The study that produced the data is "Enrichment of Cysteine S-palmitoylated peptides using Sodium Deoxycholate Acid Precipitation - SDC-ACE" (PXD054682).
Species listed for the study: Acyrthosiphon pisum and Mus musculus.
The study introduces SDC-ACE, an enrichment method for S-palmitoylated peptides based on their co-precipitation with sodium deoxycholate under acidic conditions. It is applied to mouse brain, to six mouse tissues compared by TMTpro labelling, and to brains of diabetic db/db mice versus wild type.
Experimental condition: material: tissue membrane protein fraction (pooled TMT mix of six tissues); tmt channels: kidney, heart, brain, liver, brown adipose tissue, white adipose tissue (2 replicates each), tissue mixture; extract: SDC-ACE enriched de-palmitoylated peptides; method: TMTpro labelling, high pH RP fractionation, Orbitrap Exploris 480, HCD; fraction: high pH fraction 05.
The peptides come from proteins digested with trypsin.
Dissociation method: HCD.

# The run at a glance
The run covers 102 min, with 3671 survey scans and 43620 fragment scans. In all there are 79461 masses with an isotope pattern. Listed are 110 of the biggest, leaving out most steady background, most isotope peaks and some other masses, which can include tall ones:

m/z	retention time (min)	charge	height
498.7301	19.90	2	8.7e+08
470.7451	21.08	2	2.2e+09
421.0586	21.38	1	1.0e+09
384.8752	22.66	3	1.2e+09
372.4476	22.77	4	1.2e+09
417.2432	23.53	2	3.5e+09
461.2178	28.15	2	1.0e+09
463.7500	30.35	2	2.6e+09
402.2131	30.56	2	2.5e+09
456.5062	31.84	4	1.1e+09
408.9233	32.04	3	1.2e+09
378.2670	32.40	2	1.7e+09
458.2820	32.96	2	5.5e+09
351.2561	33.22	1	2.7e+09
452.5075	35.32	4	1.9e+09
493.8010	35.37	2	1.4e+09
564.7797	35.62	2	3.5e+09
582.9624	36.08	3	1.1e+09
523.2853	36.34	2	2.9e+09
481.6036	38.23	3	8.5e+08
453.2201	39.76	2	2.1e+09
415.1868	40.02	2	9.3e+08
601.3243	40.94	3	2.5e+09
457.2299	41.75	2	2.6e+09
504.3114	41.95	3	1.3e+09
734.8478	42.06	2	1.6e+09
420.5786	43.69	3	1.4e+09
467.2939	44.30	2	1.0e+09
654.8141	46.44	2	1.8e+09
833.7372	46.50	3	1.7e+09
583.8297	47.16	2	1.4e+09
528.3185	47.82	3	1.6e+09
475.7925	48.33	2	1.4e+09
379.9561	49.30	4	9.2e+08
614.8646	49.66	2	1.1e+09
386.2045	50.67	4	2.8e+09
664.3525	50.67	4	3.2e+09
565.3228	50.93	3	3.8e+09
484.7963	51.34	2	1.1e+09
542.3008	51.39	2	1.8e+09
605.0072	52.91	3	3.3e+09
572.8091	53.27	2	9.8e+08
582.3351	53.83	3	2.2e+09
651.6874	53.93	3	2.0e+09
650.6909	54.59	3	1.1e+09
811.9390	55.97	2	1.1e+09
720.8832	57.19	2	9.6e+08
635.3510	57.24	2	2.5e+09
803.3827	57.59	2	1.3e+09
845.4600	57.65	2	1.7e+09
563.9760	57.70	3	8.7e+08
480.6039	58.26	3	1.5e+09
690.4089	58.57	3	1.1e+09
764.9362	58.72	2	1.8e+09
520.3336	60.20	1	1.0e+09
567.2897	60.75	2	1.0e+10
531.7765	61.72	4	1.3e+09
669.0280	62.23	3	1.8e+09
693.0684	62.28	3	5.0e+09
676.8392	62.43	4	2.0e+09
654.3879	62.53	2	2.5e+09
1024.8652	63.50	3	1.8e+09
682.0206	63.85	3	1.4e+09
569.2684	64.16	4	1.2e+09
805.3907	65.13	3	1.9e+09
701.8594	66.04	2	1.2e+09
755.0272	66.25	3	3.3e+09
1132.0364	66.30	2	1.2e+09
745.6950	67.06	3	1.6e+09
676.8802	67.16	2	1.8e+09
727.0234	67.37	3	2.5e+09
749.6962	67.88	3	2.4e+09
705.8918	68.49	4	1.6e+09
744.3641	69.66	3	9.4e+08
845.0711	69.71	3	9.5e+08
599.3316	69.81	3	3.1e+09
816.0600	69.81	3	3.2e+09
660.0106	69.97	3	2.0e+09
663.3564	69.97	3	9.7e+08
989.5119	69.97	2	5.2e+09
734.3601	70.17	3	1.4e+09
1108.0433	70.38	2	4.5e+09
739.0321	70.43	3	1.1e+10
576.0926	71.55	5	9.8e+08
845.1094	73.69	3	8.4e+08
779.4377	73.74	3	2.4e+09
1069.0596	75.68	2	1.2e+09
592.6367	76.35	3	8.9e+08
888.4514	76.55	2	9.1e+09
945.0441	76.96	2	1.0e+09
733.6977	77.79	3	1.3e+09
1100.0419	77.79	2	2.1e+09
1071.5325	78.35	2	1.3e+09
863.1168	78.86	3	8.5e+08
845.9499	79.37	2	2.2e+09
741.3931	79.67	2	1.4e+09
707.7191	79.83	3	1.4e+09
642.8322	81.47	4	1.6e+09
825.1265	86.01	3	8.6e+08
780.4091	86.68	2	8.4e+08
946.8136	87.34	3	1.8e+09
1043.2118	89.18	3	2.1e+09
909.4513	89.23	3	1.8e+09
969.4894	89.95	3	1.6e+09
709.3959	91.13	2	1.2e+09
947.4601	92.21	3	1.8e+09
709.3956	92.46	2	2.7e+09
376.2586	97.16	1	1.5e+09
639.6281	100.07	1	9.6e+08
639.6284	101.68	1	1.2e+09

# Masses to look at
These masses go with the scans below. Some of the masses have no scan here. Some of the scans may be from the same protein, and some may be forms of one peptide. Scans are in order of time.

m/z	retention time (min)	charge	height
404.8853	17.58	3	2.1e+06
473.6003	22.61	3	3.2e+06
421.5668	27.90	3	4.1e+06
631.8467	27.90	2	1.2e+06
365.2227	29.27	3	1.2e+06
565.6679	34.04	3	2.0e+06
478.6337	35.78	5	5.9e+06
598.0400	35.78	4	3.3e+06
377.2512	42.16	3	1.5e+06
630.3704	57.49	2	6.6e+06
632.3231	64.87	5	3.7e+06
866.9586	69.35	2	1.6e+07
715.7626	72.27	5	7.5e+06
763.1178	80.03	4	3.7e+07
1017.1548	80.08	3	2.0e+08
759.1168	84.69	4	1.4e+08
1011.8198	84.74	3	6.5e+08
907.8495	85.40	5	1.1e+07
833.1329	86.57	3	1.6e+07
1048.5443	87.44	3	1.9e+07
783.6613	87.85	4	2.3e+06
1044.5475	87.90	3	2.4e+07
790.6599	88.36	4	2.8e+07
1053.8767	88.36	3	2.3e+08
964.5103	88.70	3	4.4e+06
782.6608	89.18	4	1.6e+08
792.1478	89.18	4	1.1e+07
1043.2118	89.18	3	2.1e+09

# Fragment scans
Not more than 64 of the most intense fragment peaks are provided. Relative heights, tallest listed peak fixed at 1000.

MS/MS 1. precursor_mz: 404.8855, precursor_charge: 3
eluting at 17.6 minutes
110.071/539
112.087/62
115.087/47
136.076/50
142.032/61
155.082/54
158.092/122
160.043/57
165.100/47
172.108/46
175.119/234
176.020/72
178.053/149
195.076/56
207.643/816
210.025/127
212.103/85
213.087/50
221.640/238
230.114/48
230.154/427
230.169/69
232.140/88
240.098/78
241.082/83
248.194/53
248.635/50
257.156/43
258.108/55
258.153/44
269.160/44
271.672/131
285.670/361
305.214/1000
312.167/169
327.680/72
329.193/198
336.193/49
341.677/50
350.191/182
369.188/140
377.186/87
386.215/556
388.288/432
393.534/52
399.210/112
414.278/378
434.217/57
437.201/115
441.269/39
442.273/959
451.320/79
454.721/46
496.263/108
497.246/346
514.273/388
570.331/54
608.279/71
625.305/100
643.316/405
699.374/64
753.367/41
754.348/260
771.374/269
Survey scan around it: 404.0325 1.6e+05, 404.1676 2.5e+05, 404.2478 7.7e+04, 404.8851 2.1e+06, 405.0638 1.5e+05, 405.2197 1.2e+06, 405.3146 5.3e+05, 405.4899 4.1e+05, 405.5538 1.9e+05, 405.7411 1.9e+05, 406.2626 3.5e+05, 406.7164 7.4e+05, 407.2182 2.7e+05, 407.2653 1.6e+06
Hits: {"[TMTpro]-HQEQGPGR": "very strong"}
Peak assignments: 110.071: imm. H | 112.087: imm. R-17 | 155.082: int GP | 158.092: y1-17 | 165.100: y3(2+) | 175.119: y1 | 212.103: int GPG | 221.640: b1(2+) | 230.114: int QE-28 | 232.140: y2 | 240.098: int QE-18 | 258.108: int QE | 285.670: b2(2+) | 305.214: whole tag | 312.167: y3-17 | 329.193: y3 | 341.677: b3-17(2+) | 350.191: b3(2+) | 369.188: y4-17 | 377.186: y7-18(2+) | 386.215: y4 | 399.210: p-17(3+) | 414.278: a1 | 434.217: b5-17(2+) | 442.273: b1 | 497.246: y5-17 | 514.273: y5 | 570.331: b2 | 625.305: y6-18 | 643.316: y6 | 699.374: b3 | 753.367: y7-18 | 754.348: y7-17 | 771.374: y7

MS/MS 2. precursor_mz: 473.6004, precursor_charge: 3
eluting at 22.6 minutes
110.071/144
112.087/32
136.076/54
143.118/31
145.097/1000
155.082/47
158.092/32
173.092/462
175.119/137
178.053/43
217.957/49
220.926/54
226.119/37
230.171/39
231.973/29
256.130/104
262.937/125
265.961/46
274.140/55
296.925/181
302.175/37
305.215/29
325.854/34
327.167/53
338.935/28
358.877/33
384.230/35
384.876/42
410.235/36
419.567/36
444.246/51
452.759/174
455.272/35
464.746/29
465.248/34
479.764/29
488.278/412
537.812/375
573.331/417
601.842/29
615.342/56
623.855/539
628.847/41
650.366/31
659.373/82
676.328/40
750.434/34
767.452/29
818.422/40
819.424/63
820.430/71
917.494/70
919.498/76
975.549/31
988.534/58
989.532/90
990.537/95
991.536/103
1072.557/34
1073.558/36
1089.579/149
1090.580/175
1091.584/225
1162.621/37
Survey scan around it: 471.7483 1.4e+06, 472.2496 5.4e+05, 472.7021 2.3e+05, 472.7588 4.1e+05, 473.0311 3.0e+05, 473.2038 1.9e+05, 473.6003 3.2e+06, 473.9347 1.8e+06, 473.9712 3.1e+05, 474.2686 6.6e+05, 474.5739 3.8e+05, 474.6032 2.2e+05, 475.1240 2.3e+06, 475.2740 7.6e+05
Hits: {"TATAVAHC[Carbamidomethyl]K[TMTpro]R": "very strong"}
Peak assignments: 110.071: imm. H | 112.087: imm. R-17 | 145.097: a2 | 155.082: b2-18 | 158.092: y1-17 | 173.092: b2 | 175.119: y1 | 256.130: b3-18 | 274.140: b3 | 305.215: whole tag | 327.167: b4-18 | 384.230: y3(2+) | 444.246: b5 | 452.759: y4(2+) | 479.764: y5-17(2+) | 488.278: y5(2+) | 537.812: y6(2+) | 573.331: y7(2+) | 615.342: y8-17(2+) | 623.855: y8(2+) | 650.366: y9-18(2+) | 659.373: y9(2+) | 767.452: y3 | 975.549: y5

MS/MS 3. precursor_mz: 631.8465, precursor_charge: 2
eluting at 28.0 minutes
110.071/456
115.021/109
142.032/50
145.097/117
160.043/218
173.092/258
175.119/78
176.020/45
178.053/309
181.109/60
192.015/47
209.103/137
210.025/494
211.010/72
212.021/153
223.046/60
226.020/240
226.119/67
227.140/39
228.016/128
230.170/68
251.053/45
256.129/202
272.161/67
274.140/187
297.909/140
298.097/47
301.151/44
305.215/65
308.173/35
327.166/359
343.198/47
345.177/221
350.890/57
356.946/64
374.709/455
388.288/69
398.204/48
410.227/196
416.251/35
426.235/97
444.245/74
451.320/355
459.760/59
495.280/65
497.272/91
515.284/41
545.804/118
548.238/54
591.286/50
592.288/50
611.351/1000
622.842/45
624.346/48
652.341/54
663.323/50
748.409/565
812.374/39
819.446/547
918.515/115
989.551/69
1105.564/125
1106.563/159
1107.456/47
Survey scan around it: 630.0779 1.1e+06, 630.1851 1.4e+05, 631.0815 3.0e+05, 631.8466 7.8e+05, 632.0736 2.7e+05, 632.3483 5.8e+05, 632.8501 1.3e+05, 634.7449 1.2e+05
Compared with scan 2, the neutral mass is about 156.10 Da lighter. The peaks in common include scan 2's b2, b3 and b5. Moved by the same mass, divided by the ion's charge: scan 2's y3 to 611.351 (y2 here), y5 to 819.446 (y4 here), y5(2+) to 410.227 (y4(2+) here), y6(2+) to 459.760 (y5(2+) here), y7(2+) to 495.280 (y6(2+) here).
Hits: {"TATAVAHC[Carbamidomethyl]K[TMTpro]": "very strong"}
Peak assignments: 110.071: imm. H | 145.097: a2 | 173.092: b2 | 181.109: int AH-28 | 209.103: int AH | 256.129: b3-18 | 272.161: int TAV | 274.140: b3 | 298.097: int HC[Carbamidomethyl] | 305.215: whole tag | 308.173: int VAH | 327.166: b4-18 | 343.198: int ATAV | 345.177: b4 | 410.227: y4(2+) | 416.251: a5 | 426.235: b5-18 | 444.245: b5 | 451.320: y1 | 459.760: y5(2+) | 495.280: y6(2+) | 497.272: b6-18 | 515.284: b6 | 545.804: y7(2+) | 611.351: y2 | 622.842: p-18(2+) | 624.346: a7 | 652.341: b7 | 748.409: y3 | 812.374: b8 | 819.446: y4 | 918.515: y5 | 989.551: y6

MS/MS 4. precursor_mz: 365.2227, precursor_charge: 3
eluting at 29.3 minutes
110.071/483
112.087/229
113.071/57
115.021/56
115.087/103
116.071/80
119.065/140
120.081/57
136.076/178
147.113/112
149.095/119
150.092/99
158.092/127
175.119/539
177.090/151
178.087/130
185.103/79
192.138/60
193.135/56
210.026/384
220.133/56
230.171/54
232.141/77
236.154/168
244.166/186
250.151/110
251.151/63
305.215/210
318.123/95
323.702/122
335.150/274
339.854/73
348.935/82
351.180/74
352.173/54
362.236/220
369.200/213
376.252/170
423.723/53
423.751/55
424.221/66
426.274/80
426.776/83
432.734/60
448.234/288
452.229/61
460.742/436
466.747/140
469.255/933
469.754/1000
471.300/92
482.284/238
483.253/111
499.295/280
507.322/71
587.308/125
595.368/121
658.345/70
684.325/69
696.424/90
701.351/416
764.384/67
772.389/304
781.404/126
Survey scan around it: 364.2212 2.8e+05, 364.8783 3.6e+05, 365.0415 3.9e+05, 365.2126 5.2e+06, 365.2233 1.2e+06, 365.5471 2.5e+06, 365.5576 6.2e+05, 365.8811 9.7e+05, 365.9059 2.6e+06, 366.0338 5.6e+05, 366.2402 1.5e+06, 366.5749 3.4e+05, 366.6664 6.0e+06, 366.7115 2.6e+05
Hits: {"[TMTpro]-GHLLHGR": "very strong"}
Peak assignments: 110.071: imm. H | 112.087: imm. R-17 | 158.092: y1-17 | 175.119: y1 | 185.103: y3(2+) | 232.141: y2 | 250.151: b2(2+) | 305.215: whole tag | 352.173: y3-17 | 362.236: b1 | 369.200: y3 | 471.300: a2 | 482.284: y4 | 499.295: b2 | 595.368: y5

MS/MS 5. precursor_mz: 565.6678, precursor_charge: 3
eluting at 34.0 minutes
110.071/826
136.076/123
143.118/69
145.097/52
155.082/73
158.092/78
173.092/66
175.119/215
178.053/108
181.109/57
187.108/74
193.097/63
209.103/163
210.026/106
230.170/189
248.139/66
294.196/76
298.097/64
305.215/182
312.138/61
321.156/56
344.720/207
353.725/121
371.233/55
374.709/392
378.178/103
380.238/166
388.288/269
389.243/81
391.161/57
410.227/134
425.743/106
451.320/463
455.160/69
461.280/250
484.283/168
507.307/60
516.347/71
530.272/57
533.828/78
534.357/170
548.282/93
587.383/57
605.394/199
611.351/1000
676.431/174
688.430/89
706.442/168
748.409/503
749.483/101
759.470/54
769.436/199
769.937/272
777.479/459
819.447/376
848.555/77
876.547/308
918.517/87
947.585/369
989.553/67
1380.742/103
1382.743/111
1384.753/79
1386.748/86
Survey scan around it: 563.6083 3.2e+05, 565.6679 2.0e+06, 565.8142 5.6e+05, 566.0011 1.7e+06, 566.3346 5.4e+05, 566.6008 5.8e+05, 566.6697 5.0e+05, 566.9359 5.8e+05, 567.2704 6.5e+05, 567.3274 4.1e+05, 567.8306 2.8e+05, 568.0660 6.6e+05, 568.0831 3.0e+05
Against scan 3, the neutral mass is about 432.30 Da heavier. Recurring here: that scan's y1, y2, y3, y4, y4(2+), y5 and y6. Moved by the same mass: scan 3's b2 to 605.394 (b3 here), b3 to 706.442 (b4 here), b4 to 777.479 (b5 here), b5 to 876.547 (b6 here), b6 to 947.585 (b7 here).
Hits: {"K[TMTpro]TATAVAHC[Carbamidomethyl]K[TMTpro]": "moderate", "[TMTpro]-KTATAVAHC[Carbamidomethyl]K[TMTpro]": "very weak"}
These differ only in where the modification sits.
Peak assignments for the leading candidate: 110.071: imm. H | 145.097: int TA-28 | 155.082: int TA-18 | 173.092: int TA | 181.109: int AH-28 | 209.103: int AH | 294.196: b3-18(2+) | 298.097: int HC[Carbamidomethyl] | 305.215: whole tag | 344.720: b4-18(2+) | 353.725: b4(2+) | 374.709: y3(2+) | 380.238: b5-18(2+) | 389.243: b5(2+) | 410.227: y4(2+) | 451.320: y1 | 516.347: b2-18 | 534.357: b2 | 587.383: b3-18 | 605.394: b3 | 611.351: y2 | 688.430: b4-18 | 706.442: b4 | 748.409: y3 | 749.483: a5 | 759.470: b5-18 | 777.479: b5 | 819.447: y4 | 848.555: a6 | 876.547: b6 | 918.517: y5 | 947.585: b7 | 989.553: y6

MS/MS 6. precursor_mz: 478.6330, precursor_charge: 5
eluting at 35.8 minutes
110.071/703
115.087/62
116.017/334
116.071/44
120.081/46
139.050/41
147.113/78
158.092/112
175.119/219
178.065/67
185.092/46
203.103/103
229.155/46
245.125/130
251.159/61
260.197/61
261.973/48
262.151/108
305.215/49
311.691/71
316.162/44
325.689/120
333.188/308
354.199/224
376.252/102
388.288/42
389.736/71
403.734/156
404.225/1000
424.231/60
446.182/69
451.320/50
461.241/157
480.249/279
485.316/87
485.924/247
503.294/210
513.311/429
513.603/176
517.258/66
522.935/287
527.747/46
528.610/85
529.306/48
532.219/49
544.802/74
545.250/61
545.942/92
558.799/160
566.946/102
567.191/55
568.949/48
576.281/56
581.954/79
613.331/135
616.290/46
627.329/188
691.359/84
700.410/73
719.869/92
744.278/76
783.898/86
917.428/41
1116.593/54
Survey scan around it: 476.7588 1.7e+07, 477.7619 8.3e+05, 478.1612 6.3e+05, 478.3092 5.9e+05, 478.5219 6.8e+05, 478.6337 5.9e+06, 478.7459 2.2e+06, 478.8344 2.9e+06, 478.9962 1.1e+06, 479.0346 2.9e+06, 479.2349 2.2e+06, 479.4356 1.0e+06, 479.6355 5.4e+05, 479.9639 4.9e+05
Hits: {"[TMTpro]-AHHGVFYHQGQC[Carbamidomethyl]C[Carbamidomethyl]VAASR": "very strong"}
Peak assignments: 110.071: imm. H | 120.081: imm. F | 158.092: y1-17 | 175.119: y1 | 245.125: y2-17 | 262.151: y2 | 305.215: whole tag | 316.162: y3-17 | 325.689: b3(2+) | 333.188: y3 | 354.199: b4(2+) | 376.252: b1 | 403.734: b5(2+) | 404.225: y4 | 461.241: b9(3+) | 480.249: b10(3+) | 485.316: a2 | 503.294: y5 | 513.311: b2 | 522.935: b11(3+) | 558.799: b7(2+) | 576.281: b12(3+) | 627.329: b8(2+) | 691.359: b9(2+) | 719.869: b10(2+) | 783.898: b11(2+) | 1116.593: b7

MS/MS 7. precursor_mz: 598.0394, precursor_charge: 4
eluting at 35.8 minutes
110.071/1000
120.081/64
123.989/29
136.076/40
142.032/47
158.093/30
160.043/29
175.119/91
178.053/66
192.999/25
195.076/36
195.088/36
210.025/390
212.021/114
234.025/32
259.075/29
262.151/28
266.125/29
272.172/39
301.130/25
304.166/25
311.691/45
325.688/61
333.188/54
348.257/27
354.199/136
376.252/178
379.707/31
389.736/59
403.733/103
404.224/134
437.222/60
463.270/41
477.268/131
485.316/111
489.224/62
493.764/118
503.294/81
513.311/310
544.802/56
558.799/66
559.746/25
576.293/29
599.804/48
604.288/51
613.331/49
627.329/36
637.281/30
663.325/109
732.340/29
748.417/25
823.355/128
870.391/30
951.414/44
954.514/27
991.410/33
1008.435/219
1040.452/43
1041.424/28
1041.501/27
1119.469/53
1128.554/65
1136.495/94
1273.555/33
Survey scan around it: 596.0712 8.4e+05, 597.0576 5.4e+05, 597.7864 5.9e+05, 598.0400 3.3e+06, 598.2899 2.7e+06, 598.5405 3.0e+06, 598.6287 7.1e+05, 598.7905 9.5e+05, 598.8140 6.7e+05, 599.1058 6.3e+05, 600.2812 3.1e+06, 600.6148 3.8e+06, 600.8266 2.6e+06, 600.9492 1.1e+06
The same neutral mass as scan 6, at another charge and at about the same time. The peaks in common include that scan's b5(2+), b7(2+), b8(2+), y1, y2, y3, y4 and y5.
Hits: {"[TMTpro]-AHHGVFYHQGQC[Carbamidomethyl]C[Carbamidomethyl]VAASR": "very strong"}
Peak assignments: 110.071: imm. H | 120.081: imm. F | 136.076: imm. Y | 158.093: y1-17 | 175.119: y1 | 195.088: int HG | 262.151: y2 | 266.125: int HQ | 301.130: int YH | 304.166: int GVF | 325.688: b3(2+) | 333.188: y3 | 348.257: a1 | 354.199: b4(2+) | 376.252: b1 | 403.733: b5(2+) | 404.224: y4 | 477.268: b6(2+) | 485.316: a2 | 503.294: y5 | 513.311: b2 | 558.799: b7(2+) | 559.746: y10-18(2+) | 627.329: b8(2+) | 637.281: y11(2+) | 663.325: y6 | 823.355: y7 | 870.391: y15(2+) | 951.414: y8 | 991.410: y9-17 | 1008.435: y9 | 1119.469: y10-17 | 1136.495: y10 | 1273.555: y11

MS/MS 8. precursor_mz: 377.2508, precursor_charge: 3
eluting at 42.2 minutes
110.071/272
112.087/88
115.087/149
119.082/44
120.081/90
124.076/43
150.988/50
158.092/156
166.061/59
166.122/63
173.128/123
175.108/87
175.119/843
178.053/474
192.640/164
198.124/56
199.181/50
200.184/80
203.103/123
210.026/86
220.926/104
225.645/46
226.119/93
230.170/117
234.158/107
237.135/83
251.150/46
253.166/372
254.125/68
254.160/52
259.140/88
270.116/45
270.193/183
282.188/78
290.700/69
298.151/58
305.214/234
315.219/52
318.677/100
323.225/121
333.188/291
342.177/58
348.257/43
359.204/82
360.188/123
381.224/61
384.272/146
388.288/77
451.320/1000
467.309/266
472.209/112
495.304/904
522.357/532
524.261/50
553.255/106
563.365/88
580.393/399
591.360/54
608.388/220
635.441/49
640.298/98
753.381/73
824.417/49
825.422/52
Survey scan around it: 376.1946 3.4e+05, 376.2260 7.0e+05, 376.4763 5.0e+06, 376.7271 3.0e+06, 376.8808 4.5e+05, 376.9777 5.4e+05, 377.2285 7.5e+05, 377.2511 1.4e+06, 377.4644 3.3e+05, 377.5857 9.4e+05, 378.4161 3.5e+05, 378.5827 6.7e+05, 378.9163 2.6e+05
Hits: {"IRPQLAK[TMTpro]": "strong"}
Peak assignments: 112.087: imm. R-17 | 175.119: b3-18(2+) | 198.124: int PQ-28 | 226.119: int PQ | 253.166: b2-17 | 254.160: int RP | 270.193: b2 | 305.214: whole tag | 451.320: y1 | 467.309: a4 | 495.304: b4 | 522.357: y2 | 580.393: a5 | 591.360: b5-17 | 608.388: b5 | 635.441: y3

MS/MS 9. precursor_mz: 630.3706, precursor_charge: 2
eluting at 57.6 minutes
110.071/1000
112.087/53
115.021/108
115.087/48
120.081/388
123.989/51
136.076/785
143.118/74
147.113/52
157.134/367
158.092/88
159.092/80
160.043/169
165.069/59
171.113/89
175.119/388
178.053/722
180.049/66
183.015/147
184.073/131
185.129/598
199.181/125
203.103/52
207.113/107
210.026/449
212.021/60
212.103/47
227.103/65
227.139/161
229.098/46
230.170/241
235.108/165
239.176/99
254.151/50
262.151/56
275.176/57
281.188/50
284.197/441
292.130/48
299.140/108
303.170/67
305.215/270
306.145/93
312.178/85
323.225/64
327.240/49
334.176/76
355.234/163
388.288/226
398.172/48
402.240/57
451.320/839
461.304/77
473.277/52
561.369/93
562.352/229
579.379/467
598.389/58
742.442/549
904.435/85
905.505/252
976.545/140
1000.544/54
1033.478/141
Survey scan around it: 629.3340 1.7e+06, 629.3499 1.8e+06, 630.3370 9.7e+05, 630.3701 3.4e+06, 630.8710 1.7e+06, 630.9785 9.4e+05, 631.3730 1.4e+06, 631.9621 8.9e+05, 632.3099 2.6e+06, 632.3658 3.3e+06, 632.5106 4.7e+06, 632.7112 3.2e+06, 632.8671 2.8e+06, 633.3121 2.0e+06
Hits: {"ALVAYYQK[TMTpro]": "very strong"}
Peak assignments: 136.076: imm. Y | 157.134: a2 | 185.129: b2 | 284.197: b3 | 305.215: whole tag | 327.240: a4 | 334.176: int VAY | 355.234: b4 | 398.172: int AYY | 451.320: y1 | 561.369: y2-18 | 562.352: y2-17 | 579.379: y2 | 742.442: y3 | 905.505: y4 | 976.545: y5

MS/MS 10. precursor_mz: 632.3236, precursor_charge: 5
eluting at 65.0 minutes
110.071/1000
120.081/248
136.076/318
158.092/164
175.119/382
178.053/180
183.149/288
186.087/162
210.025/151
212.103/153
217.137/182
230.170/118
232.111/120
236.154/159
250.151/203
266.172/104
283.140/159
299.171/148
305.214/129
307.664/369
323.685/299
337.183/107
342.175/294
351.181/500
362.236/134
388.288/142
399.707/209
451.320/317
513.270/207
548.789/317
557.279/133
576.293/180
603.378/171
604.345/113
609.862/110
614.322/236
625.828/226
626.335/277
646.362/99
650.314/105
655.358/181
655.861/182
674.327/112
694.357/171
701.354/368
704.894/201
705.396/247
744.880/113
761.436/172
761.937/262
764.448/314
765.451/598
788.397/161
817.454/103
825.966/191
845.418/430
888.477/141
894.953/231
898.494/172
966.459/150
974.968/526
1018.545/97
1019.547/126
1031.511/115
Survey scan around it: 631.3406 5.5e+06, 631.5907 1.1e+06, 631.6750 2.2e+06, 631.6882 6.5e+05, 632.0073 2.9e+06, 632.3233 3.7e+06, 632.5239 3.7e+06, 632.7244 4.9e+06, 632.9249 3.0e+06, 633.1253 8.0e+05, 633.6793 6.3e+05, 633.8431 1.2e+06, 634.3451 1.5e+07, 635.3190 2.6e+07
Hits: {"[TMTpro]-GHDSPINAIC[Carbamidomethyl]VNSTHVFTAADDRTVR": "very strong"}
Peak assignments: 110.071: imm. H | 120.081: imm. F | 158.092: y1-17 | 175.119: y1 | 186.087: int NA | 250.151: b2(2+) | 266.172: y4(2+) | 299.171: int INA | 305.214: whole tag | 307.664: b3(2+) | 323.685: y5(2+) | 342.175: b4-18(2+) | 351.181: b4(2+) | 362.236: b1 | 399.707: b5(2+) | 513.270: b7(2+) | 548.789: b8(2+) | 576.293: y10(2+) | 614.322: b3 | 625.828: y11(2+) | 626.335: y11(2+) 13C | 646.362: y5 | 650.314: y17(3+) | 694.357: y12(2+) | 701.354: b4 | 744.880: y13(2+) | 788.397: y14(2+) | 845.418: y15(2+) | 894.953: y16(2+) | 966.459: y17-17(2+) | 974.968: y17(2+) | 1031.511: y18(2+)

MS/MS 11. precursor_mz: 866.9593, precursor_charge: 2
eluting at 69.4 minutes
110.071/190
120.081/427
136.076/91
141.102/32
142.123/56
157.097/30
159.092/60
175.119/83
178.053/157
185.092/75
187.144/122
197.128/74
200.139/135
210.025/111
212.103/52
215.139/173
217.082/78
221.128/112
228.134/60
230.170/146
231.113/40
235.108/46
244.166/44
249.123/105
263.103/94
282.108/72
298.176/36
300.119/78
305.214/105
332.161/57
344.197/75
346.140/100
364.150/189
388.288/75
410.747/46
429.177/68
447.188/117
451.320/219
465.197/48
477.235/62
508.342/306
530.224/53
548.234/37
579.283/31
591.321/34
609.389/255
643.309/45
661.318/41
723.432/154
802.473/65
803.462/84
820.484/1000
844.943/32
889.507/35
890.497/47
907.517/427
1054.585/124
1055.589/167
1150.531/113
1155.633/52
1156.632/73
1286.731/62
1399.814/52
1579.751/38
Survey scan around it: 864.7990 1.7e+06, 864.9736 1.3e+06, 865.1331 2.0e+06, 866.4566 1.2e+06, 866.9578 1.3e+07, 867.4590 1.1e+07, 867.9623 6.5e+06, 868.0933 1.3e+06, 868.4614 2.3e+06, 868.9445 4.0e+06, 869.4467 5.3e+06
Hits: {"LTFDTTFSPNTGK[TMTpro]": "very strong"}
Peak assignments: 120.081: imm. F | 157.097: int SP-28 | 185.092: int SP | 187.144: a2 | 197.128: b2-18 | 212.103: int PN | 215.139: b2 | 217.082: int DT | 221.128: int TF-28 | 231.113: int TF-18 | 235.108: int FS | 249.123: int TF | 263.103: int FD | 305.214: whole tag | 332.161: int FSP | 344.197: b3-18 | 346.140: int TFD-18 | 364.150: int TFD | 451.320: y1 | 465.197: int TFDT | 477.235: b4 | 508.342: y2 | 609.389: y3 | 661.318: b6-18 | 723.432: y4 | 802.473: y5-18 | 803.462: y5-17 | 820.484: y5 | 889.507: y6-18 | 890.497: y6-17 | 907.517: y6 | 1054.585: y7 | 1155.633: y8 | 1156.632: y8 13C

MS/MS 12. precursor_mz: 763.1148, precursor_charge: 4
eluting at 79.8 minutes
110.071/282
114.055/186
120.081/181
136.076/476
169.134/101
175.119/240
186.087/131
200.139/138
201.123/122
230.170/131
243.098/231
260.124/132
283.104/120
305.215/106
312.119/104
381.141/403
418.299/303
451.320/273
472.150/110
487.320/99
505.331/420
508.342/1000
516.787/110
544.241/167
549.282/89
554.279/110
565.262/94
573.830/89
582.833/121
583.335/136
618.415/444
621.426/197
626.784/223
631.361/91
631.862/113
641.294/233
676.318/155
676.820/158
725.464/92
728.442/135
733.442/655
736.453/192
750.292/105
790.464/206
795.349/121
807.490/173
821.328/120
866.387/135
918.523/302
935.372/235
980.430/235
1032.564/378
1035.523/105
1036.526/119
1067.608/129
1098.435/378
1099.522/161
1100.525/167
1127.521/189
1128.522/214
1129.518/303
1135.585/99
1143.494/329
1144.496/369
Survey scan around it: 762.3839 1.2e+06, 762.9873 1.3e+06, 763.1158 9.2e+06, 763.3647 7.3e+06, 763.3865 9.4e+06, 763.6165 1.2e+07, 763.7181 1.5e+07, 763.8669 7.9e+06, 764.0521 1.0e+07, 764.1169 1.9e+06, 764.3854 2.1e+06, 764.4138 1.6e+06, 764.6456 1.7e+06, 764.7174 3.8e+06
Hits: {"[Acetyl]-AEC[Carbamidomethyl]C[Carbamidomethyl]VPVC[Carbamidomethyl]PRPM[Oxidation]C[Carbamidomethyl]IPPPYADLGK[TMTpro]": "strong"}
Peak assignments: 114.055: b1 | 136.076: imm. Y | 243.098: b2 | 305.215: whole tag | 451.320: y1 | 508.342: y2 | 544.241: int PPYAD | 573.830: y8-18(2+) | 582.833: y8(2+) | 583.335: y8(2+) 13C | 621.426: y3 | 631.361: y9(2+) | 631.862: y9(2+) 13C | 641.294: int PPPYAD | 736.453: y4 | 790.464: y5-17 | 807.490: y5 | 1067.608: y7

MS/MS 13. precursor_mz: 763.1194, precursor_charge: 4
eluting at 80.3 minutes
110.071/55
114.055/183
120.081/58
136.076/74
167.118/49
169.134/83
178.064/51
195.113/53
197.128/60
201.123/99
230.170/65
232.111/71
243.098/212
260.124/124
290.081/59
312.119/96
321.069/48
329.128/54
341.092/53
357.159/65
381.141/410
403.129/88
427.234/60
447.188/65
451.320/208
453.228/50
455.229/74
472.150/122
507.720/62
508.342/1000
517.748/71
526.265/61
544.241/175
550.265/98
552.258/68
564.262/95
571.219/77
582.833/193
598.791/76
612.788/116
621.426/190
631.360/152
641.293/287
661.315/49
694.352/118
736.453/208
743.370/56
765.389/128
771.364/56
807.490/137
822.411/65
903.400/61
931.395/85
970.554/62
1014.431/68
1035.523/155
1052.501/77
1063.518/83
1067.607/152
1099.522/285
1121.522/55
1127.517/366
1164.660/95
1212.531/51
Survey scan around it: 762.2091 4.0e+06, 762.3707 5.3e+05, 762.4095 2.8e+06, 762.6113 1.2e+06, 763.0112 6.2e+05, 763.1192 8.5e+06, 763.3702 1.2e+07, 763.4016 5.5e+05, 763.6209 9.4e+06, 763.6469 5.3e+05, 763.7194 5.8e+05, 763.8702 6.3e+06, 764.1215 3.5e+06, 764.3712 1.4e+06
The same precursor as scan 12. Shared peaks include that scan's y1, y2, y3, y4, y5, y7, y8(2+) and y9(2+).
Hits: {"[Acetyl]-AEC[Carbamidomethyl]C[Carbamidomethyl]VPVC[Carbamidomethyl]PRPM[Oxidation]C[Carbamidomethyl]IPPPYADLGK[TMTpro]": "very strong"}
Peak assignments: 114.055: b1 | 136.076: imm. Y | 243.098: b2 | 357.159: int C[Carbamidomethyl]VP | 403.129: b3 | 447.188: int PYAD | 451.320: y1 | 455.229: int PPPY | 508.342: y2 | 526.265: int PPPYA | 544.241: int PPYAD | 582.833: y8(2+) | 621.426: y3 | 631.360: y9(2+) | 641.293: int PPPYAD | 736.453: y4 | 771.364: int PRPM[Oxidation]C[Carbamidomethyl]I | 807.490: y5 | 970.554: y6 | 1067.607: y7 | 1164.660: y8

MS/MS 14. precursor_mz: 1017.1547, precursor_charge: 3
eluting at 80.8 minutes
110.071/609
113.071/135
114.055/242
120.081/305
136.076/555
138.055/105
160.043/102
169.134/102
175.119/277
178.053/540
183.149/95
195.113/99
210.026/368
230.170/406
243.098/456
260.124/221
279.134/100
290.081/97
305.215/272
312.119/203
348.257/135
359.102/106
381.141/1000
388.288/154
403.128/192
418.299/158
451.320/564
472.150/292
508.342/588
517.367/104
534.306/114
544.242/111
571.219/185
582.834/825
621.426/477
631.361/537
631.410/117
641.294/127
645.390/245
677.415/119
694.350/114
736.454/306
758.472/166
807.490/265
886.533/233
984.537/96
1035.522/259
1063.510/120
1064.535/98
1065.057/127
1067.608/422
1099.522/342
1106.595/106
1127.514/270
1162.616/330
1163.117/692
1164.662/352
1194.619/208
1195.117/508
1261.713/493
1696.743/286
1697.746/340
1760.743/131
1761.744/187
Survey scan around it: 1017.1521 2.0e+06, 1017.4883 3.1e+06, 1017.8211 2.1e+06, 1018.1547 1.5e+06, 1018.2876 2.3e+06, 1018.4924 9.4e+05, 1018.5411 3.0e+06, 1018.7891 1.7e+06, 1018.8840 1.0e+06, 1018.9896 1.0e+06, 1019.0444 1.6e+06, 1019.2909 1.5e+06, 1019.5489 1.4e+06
Same neutral mass as scan 13, in a different charge state and at about the same time. Recurring here: scan 13's y2, y3, y4, y5, y7, y8, y8(2+) and y9(2+).
Hits: {"[Acetyl]-AEC[Carbamidomethyl]C[Carbamidomethyl]VPVC[Carbamidomethyl]PRPM[Oxidation]C[Carbamidomethyl]IPPPYADLGK[TMTpro]": "very strong"}
Peak assignments: 114.055: b1 | 136.076: imm. Y | 243.098: b2 | 305.215: whole tag | 403.128: b3 | 451.320: y1 | 508.342: y2 | 534.306: y7(2+) | 544.242: int PPYAD | 582.834: y8(2+) | 621.426: y3 | 631.361: y9(2+) | 641.294: int PPPYAD | 736.454: y4 | 807.490: y5 | 1067.608: y7 | 1162.616: y18-64(2+) | 1163.117: y18-64(2+) 13C | 1164.662: y8 | 1194.619: y18(2+) | 1195.117: y18(2+) 13C | 1261.713: y9

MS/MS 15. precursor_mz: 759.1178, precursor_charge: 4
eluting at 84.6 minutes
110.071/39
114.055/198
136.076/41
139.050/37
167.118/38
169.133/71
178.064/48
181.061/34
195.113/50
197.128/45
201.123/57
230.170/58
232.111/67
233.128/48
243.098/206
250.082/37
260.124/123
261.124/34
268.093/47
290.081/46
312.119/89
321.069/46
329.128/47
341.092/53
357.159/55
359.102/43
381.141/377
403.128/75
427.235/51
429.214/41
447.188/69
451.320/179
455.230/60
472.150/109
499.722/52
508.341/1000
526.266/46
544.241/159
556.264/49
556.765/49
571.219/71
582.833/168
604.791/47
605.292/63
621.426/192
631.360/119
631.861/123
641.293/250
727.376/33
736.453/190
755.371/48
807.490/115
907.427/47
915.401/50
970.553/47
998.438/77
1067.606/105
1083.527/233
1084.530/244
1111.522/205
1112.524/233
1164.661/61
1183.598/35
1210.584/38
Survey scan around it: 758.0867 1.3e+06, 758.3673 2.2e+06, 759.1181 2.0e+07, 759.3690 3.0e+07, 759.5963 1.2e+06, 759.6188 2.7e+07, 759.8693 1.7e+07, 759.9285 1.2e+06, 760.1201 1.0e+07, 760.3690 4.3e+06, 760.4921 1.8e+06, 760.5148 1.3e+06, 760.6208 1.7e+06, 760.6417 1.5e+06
Compared with scan 12, this peptide measures about 15.99 Da lighter. Recurring here: scan 12's y1, y2, y3, y4, y5, y7, y8(2+) and y9(2+).
Hits: {"[Acetyl]-AEC[Carbamidomethyl]C[Carbamidomethyl]VPVC[Carbamidomethyl]PRPMC[Carbamidomethyl]IPPPYADLGK[TMTpro]": "very strong"}
Peak assignments: 114.055: b1 | 136.076: imm. Y | 243.098: b2 | 357.159: int C[Carbamidomethyl]VP | 403.128: b3 | 429.214: int PPYA | 447.188: int PYAD | 451.320: y1 | 455.230: int PPPY | 508.341: y2 | 526.266: int PPPYA | 544.241: int PPYAD | 582.833: y8(2+) | 621.426: y3 | 631.360: y9(2+) | 631.861: y9(2+) 13C | 641.293: int PPPYAD | 736.453: y4 | 755.371: int PRPMC[Carbamidomethyl]I | 807.490: y5 | 970.553: y6 | 1067.606: y7 | 1164.661: y8

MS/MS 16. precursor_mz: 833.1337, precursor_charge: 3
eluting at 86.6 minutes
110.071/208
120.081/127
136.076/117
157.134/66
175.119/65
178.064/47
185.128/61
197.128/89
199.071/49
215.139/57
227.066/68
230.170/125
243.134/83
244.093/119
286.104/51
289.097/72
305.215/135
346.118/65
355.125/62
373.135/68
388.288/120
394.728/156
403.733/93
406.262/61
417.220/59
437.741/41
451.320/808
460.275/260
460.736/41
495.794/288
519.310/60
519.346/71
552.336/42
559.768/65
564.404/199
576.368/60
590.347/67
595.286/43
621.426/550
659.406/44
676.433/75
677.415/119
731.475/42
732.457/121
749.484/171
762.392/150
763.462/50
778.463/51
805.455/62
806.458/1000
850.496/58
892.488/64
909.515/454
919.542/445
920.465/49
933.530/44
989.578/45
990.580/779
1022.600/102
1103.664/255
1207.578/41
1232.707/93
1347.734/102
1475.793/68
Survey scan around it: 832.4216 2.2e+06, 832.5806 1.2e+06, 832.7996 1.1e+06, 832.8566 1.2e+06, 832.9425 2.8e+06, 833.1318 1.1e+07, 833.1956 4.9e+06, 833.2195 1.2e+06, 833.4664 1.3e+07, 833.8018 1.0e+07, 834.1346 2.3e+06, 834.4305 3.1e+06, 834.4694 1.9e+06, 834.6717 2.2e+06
Hits: {"[TMTpro]-TLGTEIAIEDQIC[Carbamidomethyl]QGLK[TMTpro]": "very strong"}
Peak assignments: 157.134: int IA-28 | 185.128: int IA | 215.139: int EI-28 | 243.134: int EI | 244.093: int DQ | 289.097: int C[Carbamidomethyl]Q | 305.215: whole tag | 346.118: int C[Carbamidomethyl]QG | 355.125: int EDQ-18 | 373.135: int EDQ | 406.262: b1 | 451.320: y1 | 519.346: b2 | 564.404: y2 | 576.368: b3 | 621.426: y3 | 659.406: b4-18 | 677.415: b4 | 731.475: y4-18 | 732.457: y4-17 | 749.484: y4 | 778.463: a5 | 806.458: b5 | 892.488: y5-17 | 909.515: y5 | 919.542: b6 | 990.580: b7 | 1022.600: y6 | 1103.664: b8 | 1232.707: b9 | 1347.734: b10 | 1475.793: b11

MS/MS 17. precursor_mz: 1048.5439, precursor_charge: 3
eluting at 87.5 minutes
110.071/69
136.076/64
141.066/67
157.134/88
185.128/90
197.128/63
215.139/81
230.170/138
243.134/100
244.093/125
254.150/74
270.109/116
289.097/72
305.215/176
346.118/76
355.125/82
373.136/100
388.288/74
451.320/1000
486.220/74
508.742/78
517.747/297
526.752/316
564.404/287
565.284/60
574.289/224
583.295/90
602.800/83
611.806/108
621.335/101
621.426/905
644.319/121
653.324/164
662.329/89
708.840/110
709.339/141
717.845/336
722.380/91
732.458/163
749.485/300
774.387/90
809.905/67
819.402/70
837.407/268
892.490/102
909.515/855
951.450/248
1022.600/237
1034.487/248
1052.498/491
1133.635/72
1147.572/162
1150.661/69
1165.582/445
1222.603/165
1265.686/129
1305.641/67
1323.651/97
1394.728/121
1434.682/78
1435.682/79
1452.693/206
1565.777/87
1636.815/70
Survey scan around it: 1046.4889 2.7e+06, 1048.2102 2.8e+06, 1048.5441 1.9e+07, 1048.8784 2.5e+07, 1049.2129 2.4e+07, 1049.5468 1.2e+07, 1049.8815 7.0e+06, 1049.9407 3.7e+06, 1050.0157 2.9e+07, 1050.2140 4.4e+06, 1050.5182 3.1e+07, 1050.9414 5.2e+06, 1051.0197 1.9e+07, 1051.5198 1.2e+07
Relative to scan 16, this peptide measures about 646.23 Da heavier. Shared peaks include that scan's y1, y2, y3, y4, y5 and y6. Moved by the same mass: that scan's b1 to 1052.498 (b6 here), b2 to 1165.582 (b7 here), b3 to 1222.603 (b8 here), b4 to 1323.651 (b9 here), b5 to 1452.693 (b10 here).
Hits: {"[TMTpro]-W[Oxidation]NTDNTLGTEIAIEDQIC[Carbamidomethyl]QGLK[TMTpro]": "moderate"}
Peak assignments: 157.134: int IA-28 | 185.128: int IA | 197.128: int TL-18 | 215.139: int TL | 243.134: int EI | 244.093: int DQ | 289.097: int C[Carbamidomethyl]Q | 305.215: whole tag | 346.118: int C[Carbamidomethyl]QG | 355.125: int EDQ-18 | 373.136: int EDQ | 451.320: y1 | 486.220: int IEDQ | 564.404: y2 | 621.335: b2 | 621.426: y3 | 722.380: b3 | 732.458: y4-17 | 749.485: y4 | 819.402: b4-18 | 837.407: b4 | 892.490: y5-17 | 909.515: y5 | 951.450: b5 | 1022.600: y6 | 1034.487: b6-18 | 1052.498: b6 | 1133.635: y7-17 | 1147.572: b7-18 | 1150.661: y7 | 1165.582: b7 | 1222.603: b8 | 1265.686: y8 | 1305.641: b9-18 | 1323.651: b9 | 1394.728: y9 | 1434.682: b10-18 | 1435.682: b10-18 13C | 1452.693: b10 | 1565.777: b11 | 1636.815: b12

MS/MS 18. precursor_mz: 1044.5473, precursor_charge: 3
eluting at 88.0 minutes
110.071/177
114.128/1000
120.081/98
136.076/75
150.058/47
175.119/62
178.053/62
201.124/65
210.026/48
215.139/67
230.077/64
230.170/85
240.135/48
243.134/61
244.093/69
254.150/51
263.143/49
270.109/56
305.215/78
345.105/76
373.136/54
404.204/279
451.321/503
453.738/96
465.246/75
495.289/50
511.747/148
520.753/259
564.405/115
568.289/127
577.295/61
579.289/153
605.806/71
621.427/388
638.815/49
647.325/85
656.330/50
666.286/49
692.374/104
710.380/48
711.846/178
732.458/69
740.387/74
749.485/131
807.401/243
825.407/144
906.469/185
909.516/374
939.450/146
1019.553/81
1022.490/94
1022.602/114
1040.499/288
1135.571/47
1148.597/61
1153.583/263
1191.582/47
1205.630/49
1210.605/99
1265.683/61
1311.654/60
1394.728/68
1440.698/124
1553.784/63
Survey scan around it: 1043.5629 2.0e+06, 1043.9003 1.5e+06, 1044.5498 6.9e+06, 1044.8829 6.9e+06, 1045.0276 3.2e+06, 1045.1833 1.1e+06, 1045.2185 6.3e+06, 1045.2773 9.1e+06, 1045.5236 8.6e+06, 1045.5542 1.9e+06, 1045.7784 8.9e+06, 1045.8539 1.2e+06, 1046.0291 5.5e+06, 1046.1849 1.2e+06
Against scan 16, this peptide measures about 634.24 Da heavier. Recurring here: scan 16's y1, y2, y3, y4, y5 and y6. Shifted by that mass: scan 16's b1 to 1040.499 (b6 here), b2 to 1153.583 (b7 here), b3 to 1210.605 (b8 here), b4 to 1311.654 (b9 here), b5 to 1440.698 (b10 here).
Hits: {"[TMTpro]-W[Trp->Kynurenin]NTDNTLGTEIAIEDQIC[Carbamidomethyl]QGLK[TMTpro]": "strong"}
Peak assignments: 215.139: int TL | 230.077: int DN | 243.134: int EI | 244.093: int DQ | 305.215: whole tag | 373.136: int EDQ | 451.321: y1 | 495.289: b1 | 564.405: y2 | 621.427: y3 | 692.374: b3-18 | 710.380: b3 | 732.458: y4-17 | 749.485: y4 | 807.401: b4-18 | 825.407: b4 | 909.516: y5 | 939.450: b5 | 1022.490: b6-18 | 1022.602: y6 | 1040.499: b6 | 1135.571: b7-18 | 1153.583: b7 | 1210.605: b8 | 1265.683: y8 | 1311.654: b9 | 1394.728: y9 | 1440.698: b10 | 1553.784: b11

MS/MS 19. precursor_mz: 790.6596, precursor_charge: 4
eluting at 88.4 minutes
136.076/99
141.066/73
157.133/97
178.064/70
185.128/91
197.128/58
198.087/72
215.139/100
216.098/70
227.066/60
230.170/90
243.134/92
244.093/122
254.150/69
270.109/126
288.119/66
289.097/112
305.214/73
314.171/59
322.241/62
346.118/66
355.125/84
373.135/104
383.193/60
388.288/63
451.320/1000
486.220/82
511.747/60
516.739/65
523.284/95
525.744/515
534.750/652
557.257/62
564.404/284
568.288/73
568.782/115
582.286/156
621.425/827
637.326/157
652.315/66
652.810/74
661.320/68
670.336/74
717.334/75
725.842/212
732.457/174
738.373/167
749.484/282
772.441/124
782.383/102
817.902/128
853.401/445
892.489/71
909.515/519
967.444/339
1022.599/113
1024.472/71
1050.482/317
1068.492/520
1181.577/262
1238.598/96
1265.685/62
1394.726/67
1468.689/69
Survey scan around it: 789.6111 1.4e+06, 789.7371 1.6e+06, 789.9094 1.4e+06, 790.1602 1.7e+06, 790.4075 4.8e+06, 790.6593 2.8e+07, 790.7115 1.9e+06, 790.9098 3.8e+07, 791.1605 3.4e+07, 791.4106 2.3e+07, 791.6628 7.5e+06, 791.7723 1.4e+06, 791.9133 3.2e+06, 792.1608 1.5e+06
Compared with scan 18, the neutral mass is about 27.99 Da heavier. Recurring here: scan 18's y1, y2, y3, y4, y5, y6, y8 and y9. Moved by the same mass: that scan's b1 to 523.284, b3 to 738.373, b4 to 853.401, b5 to 967.444, b6 to 1068.492.
Hits: {"[TMTpro]-W[Dioxidation]NTDNTLGTEIAIEDQIC[Carbamidomethyl]QGLK[TMTpro]": "strong"}
Peak assignments: 157.133: int IA-28 | 185.128: int IA | 197.128: int TL-18 | 198.087: int NT-18 | 215.139: int TL | 216.098: int NT | 243.134: int EI | 244.093: int DQ | 270.109: int GTE-18 | 288.119: int GTE | 289.097: int C[Carbamidomethyl]Q | 305.214: whole tag | 314.171: int EIA | 346.118: int C[Carbamidomethyl]QG | 355.125: int EDQ-18 | 373.135: int EDQ | 451.320: y1 | 486.220: int IEDQ | 523.284: b1 | 564.404: y2 | 621.425: y3 | 637.326: b2 | 732.457: y4-17 | 738.373: b3 | 749.484: y4 | 853.401: b4 | 892.489: y5-17 | 909.515: y5 | 967.444: b5 | 1022.599: y6 | 1050.482: b6-18 | 1068.492: b6 | 1181.577: b7 | 1238.598: b8 | 1265.685: y8 | 1394.726: y9 | 1468.689: b10

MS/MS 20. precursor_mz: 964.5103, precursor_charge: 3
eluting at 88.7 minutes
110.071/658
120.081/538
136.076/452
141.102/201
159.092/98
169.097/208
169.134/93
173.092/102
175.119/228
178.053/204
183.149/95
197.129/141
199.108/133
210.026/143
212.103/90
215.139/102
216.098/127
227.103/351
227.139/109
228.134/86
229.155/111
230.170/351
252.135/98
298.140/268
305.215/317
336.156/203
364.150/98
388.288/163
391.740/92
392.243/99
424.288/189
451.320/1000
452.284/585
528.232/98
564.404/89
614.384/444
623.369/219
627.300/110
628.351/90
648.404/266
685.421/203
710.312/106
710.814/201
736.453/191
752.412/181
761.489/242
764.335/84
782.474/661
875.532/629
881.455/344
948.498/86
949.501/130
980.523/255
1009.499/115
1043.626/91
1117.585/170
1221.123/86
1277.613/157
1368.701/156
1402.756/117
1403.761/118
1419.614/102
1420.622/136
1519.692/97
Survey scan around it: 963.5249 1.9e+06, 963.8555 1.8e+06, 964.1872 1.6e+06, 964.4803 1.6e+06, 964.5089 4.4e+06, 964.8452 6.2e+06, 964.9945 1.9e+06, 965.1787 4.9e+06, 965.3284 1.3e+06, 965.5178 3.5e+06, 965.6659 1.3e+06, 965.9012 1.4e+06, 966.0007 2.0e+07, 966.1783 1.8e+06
Hits: {"[TMTpro]-FPVLNPATEEVIC[Carbamidomethyl]HVEEGDK[TMTpro]": "very strong"}
Peak assignments: 110.071: imm. H | 120.081: imm. F | 141.102: int PA-28 | 169.097: int PA | 169.134: int PV-28 | 173.092: int AT | 197.129: int PV | 212.103: int NP | 228.134: int LN | 305.215: whole tag | 424.288: a1 | 451.320: y1 | 452.284: b1 | 528.232: int PATEE | 623.369: y3 | 627.300: int PATEEV | 648.404: b3 | 752.412: y4 | 761.489: b4 | 875.532: b5 | 881.455: y5 | 980.523: y6 | 1043.626: b7 | 1117.585: y7 | 1277.613: y8 | 1402.756: b10 | 1403.761: b10 13C

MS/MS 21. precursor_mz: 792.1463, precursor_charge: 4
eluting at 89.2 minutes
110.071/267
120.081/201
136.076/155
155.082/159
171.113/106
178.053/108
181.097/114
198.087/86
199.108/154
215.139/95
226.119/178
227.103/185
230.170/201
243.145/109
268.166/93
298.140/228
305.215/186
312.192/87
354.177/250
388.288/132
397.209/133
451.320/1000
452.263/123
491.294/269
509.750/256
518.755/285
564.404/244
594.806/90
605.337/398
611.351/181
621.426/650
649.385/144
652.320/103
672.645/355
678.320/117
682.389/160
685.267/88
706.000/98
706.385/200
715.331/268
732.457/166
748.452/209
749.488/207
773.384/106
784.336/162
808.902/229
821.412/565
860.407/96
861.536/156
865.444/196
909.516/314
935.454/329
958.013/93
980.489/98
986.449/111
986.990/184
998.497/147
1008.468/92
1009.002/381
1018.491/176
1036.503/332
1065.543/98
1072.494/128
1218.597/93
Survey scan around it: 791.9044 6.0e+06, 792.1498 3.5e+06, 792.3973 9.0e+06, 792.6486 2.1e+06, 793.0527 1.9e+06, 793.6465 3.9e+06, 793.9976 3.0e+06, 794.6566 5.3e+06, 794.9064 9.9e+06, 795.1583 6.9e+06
Compared with scan 19, the neutral mass is about 5.95 Da heavier. Shared peaks include scan 19's y1, y2, y3, y4 and y5.
Hits: {"[TMTpro]-WNTDNTLGTEIAIEDQIC[Carbamidomethyl]QGLK[TMTpro], carrying a calcium ion in place of two protons (+37.947 Da) at an undetermined site": "strong"}
Peak assignments: 171.113: int LG | 215.139: int TL | 305.215: whole tag | 451.320: y1 | 491.294: b1 | 564.404: y2 | 605.337: b2 | 621.426: y3 | 652.320: y8(2+) | 706.385: b3 | 732.457: y4-17 | 749.488: y4 | 773.384: y10(2+) | 808.902: y11(2+) | 821.412: b4 | 865.444: y12(2+) | 909.516: y5 | 935.454: b5 | 980.489: y14(2+) | 1009.002: y15(2+) | 1018.491: b6-18 | 1036.503: b6 | 1065.543: y16(2+)

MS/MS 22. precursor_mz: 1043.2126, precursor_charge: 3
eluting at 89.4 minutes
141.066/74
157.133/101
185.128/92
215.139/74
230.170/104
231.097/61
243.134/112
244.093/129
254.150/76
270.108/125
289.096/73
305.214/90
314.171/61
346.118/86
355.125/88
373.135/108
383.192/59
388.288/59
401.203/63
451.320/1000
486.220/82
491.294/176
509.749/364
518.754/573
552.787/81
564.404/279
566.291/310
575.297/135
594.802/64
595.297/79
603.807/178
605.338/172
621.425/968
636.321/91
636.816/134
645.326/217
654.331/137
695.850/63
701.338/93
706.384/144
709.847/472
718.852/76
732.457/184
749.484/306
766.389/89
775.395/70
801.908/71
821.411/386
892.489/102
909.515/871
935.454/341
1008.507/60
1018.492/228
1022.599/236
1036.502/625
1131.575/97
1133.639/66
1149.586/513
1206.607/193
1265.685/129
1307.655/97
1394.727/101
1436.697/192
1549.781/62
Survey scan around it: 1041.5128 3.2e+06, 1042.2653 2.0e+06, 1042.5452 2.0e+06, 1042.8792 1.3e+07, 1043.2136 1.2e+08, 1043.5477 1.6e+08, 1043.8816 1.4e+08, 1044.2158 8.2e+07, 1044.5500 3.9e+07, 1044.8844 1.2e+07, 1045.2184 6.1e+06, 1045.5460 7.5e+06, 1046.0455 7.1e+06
Relative to scan 18, this peptide measures about 4.00 Da lighter. Shared peaks include scan 18's y1, y2, y3, y4, y5, y6, y8 and y9. Moved by the same mass: scan 18's b1 to 491.294, b3 to 706.384, b4 to 821.411, b5 to 935.454, b6 to 1036.502.
Hits: {"[TMTpro]-WNTDNTLGTEIAIEDQIC[Carbamidomethyl]QGLK[TMTpro]": "very strong"}
Peak assignments: 157.133: int IA-28 | 185.128: int IA | 215.139: int TL | 231.097: int TE | 243.134: int EI | 244.093: int DQ | 289.096: int C[Carbamidomethyl]Q | 305.214: whole tag | 314.171: int EIA | 346.118: int C[Carbamidomethyl]QG | 355.125: int EDQ-18 | 373.135: int EDQ | 401.203: int LGTE | 451.320: y1 | 486.220: int IEDQ | 491.294: b1 | 564.404: y2 | 605.338: b2 | 621.425: y3 | 706.384: b3 | 732.457: y4-17 | 749.484: y4 | 821.411: b4 | 892.489: y5-17 | 909.515: y5 | 935.454: b5 | 1008.507: a6 | 1018.492: b6-18 | 1022.599: y6 | 1036.502: b6 | 1131.575: b7-18 | 1133.639: y7-17 | 1149.586: b7 | 1206.607: b8 | 1265.685: y8 | 1307.655: b9 | 1394.727: y9 | 1436.697: b10 | 1549.781: b11

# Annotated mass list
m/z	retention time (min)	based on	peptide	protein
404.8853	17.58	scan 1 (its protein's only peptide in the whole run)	[TMTpro]-HQEQGPGR	Atp7b (rests on one peptide)
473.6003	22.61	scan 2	TATAVAHC[Carbamidomethyl]K[TMTpro]R	Rps16
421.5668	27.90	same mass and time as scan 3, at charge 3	TATAVAHC[Carbamidomethyl]K[TMTpro]	Rps16
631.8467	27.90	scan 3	TATAVAHC[Carbamidomethyl]K[TMTpro]	Rps16
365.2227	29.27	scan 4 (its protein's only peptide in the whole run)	[TMTpro]-GHLLHGR	Asah1 (rests on one peptide)
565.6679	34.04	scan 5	K[TMTpro]TATAVAHC[Carbamidomethyl]K[TMTpro] (site uncertain)	Rps16
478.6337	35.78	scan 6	[TMTpro]-AHHGVFYHQGQC[Carbamidomethyl]C[Carbamidomethyl]VAASR	Aldh1a1
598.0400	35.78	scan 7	[TMTpro]-AHHGVFYHQGQC[Carbamidomethyl]C[Carbamidomethyl]VAASR	Aldh1a1
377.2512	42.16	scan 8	IRPQLAK[TMTpro]	Kif21a
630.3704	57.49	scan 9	ALVAYYQK[TMTpro]	Rps16
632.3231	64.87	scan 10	[TMTpro]-GHDSPINAIC[Carbamidomethyl]VNSTHVFTAADDRTVR	Kif21a
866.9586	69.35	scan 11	LTFDTTFSPNTGK[TMTpro]	Vdac2
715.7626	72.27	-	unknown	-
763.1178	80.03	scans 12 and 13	[Acetyl]-AEC[Carbamidomethyl]C[Carbamidomethyl]VPVC[Carbamidomethyl]PRPM[Oxidation]C[Carbamidomethyl]IPPPYADLGK[TMTpro]	Vdac2
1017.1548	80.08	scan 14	[Acetyl]-AEC[Carbamidomethyl]C[Carbamidomethyl]VPVC[Carbamidomethyl]PRPM[Oxidation]C[Carbamidomethyl]IPPPYADLGK[TMTpro]	Vdac2
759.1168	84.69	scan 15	[Acetyl]-AEC[Carbamidomethyl]C[Carbamidomethyl]VPVC[Carbamidomethyl]PRPMC[Carbamidomethyl]IPPPYADLGK[TMTpro]	Vdac2
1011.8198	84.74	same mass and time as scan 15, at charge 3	[Acetyl]-AEC[Carbamidomethyl]C[Carbamidomethyl]VPVC[Carbamidomethyl]PRPMC[Carbamidomethyl]IPPPYADLGK[TMTpro]	Vdac2
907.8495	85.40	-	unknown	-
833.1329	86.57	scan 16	[TMTpro]-TLGTEIAIEDQIC[Carbamidomethyl]QGLK[TMTpro]	Vdac2
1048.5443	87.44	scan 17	[TMTpro]-W[Oxidation]NTDNTLGTEIAIEDQIC[Carbamidomethyl]QGLK[TMTpro] (uncertain)	Vdac2, if the peptide is right
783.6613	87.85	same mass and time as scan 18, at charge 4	[TMTpro]-W[Trp->Kynurenin]NTDNTLGTEIAIEDQIC[Carbamidomethyl]QGLK[TMTpro]	Vdac2
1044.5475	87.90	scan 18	[TMTpro]-W[Trp->Kynurenin]NTDNTLGTEIAIEDQIC[Carbamidomethyl]QGLK[TMTpro]	Vdac2
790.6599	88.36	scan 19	[TMTpro]-W[Dioxidation]NTDNTLGTEIAIEDQIC[Carbamidomethyl]QGLK[TMTpro]	Vdac2
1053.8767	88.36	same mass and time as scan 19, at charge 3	[TMTpro]-W[Dioxidation]NTDNTLGTEIAIEDQIC[Carbamidomethyl]QGLK[TMTpro]	Vdac2
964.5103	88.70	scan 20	[TMTpro]-FPVLNPATEEVIC[Carbamidomethyl]HVEEGDK[TMTpro]	Aldh1a1 (or a close relative)
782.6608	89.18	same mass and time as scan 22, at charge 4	[TMTpro]-WNTDNTLGTEIAIEDQIC[Carbamidomethyl]QGLK[TMTpro]	Vdac2
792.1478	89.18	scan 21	[TMTpro]-WNTDNTLGTEIAIEDQIC[Carbamidomethyl]QGLK[TMTpro] plus a calcium ion in place of two protons (+37.947 Da), site not determined	Vdac2
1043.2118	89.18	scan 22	[TMTpro]-WNTDNTLGTEIAIEDQIC[Carbamidomethyl]QGLK[TMTpro]	Vdac2

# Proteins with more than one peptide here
- Scans 2, 3, 5 and 9: 4 peptides of Small ribosomal subunit protein uS9 (Rps16, P14131). These scans cover residues 17-27 and 91-98 of its 146 residues.
- Scans 6, 7 and 20: 2 peptides of Aldehyde dehydrogenase 1A1 (Aldh1a1, P24549). These scans cover residues 38-57 and 291-308 of its 501 residues. 1 of the peptides could also come from a close relative.
- Scans 8 and 10: 2 peptides of Kinesin-like protein KIF21A (Kif21a, Q9QXL2). These scans cover residues 16-22 and 1622-1647 of its 1672 residues.
- Scans 11, 12, 13, 14, 15, 16, 18, 19, 21 and 22: 4 peptides of Non-selective voltage-gated ion channel VDAC2 (Vdac2, Q60930). These scans cover residues 2-24 and 87-121 of its 295 residues. Scan 17 may belong here too.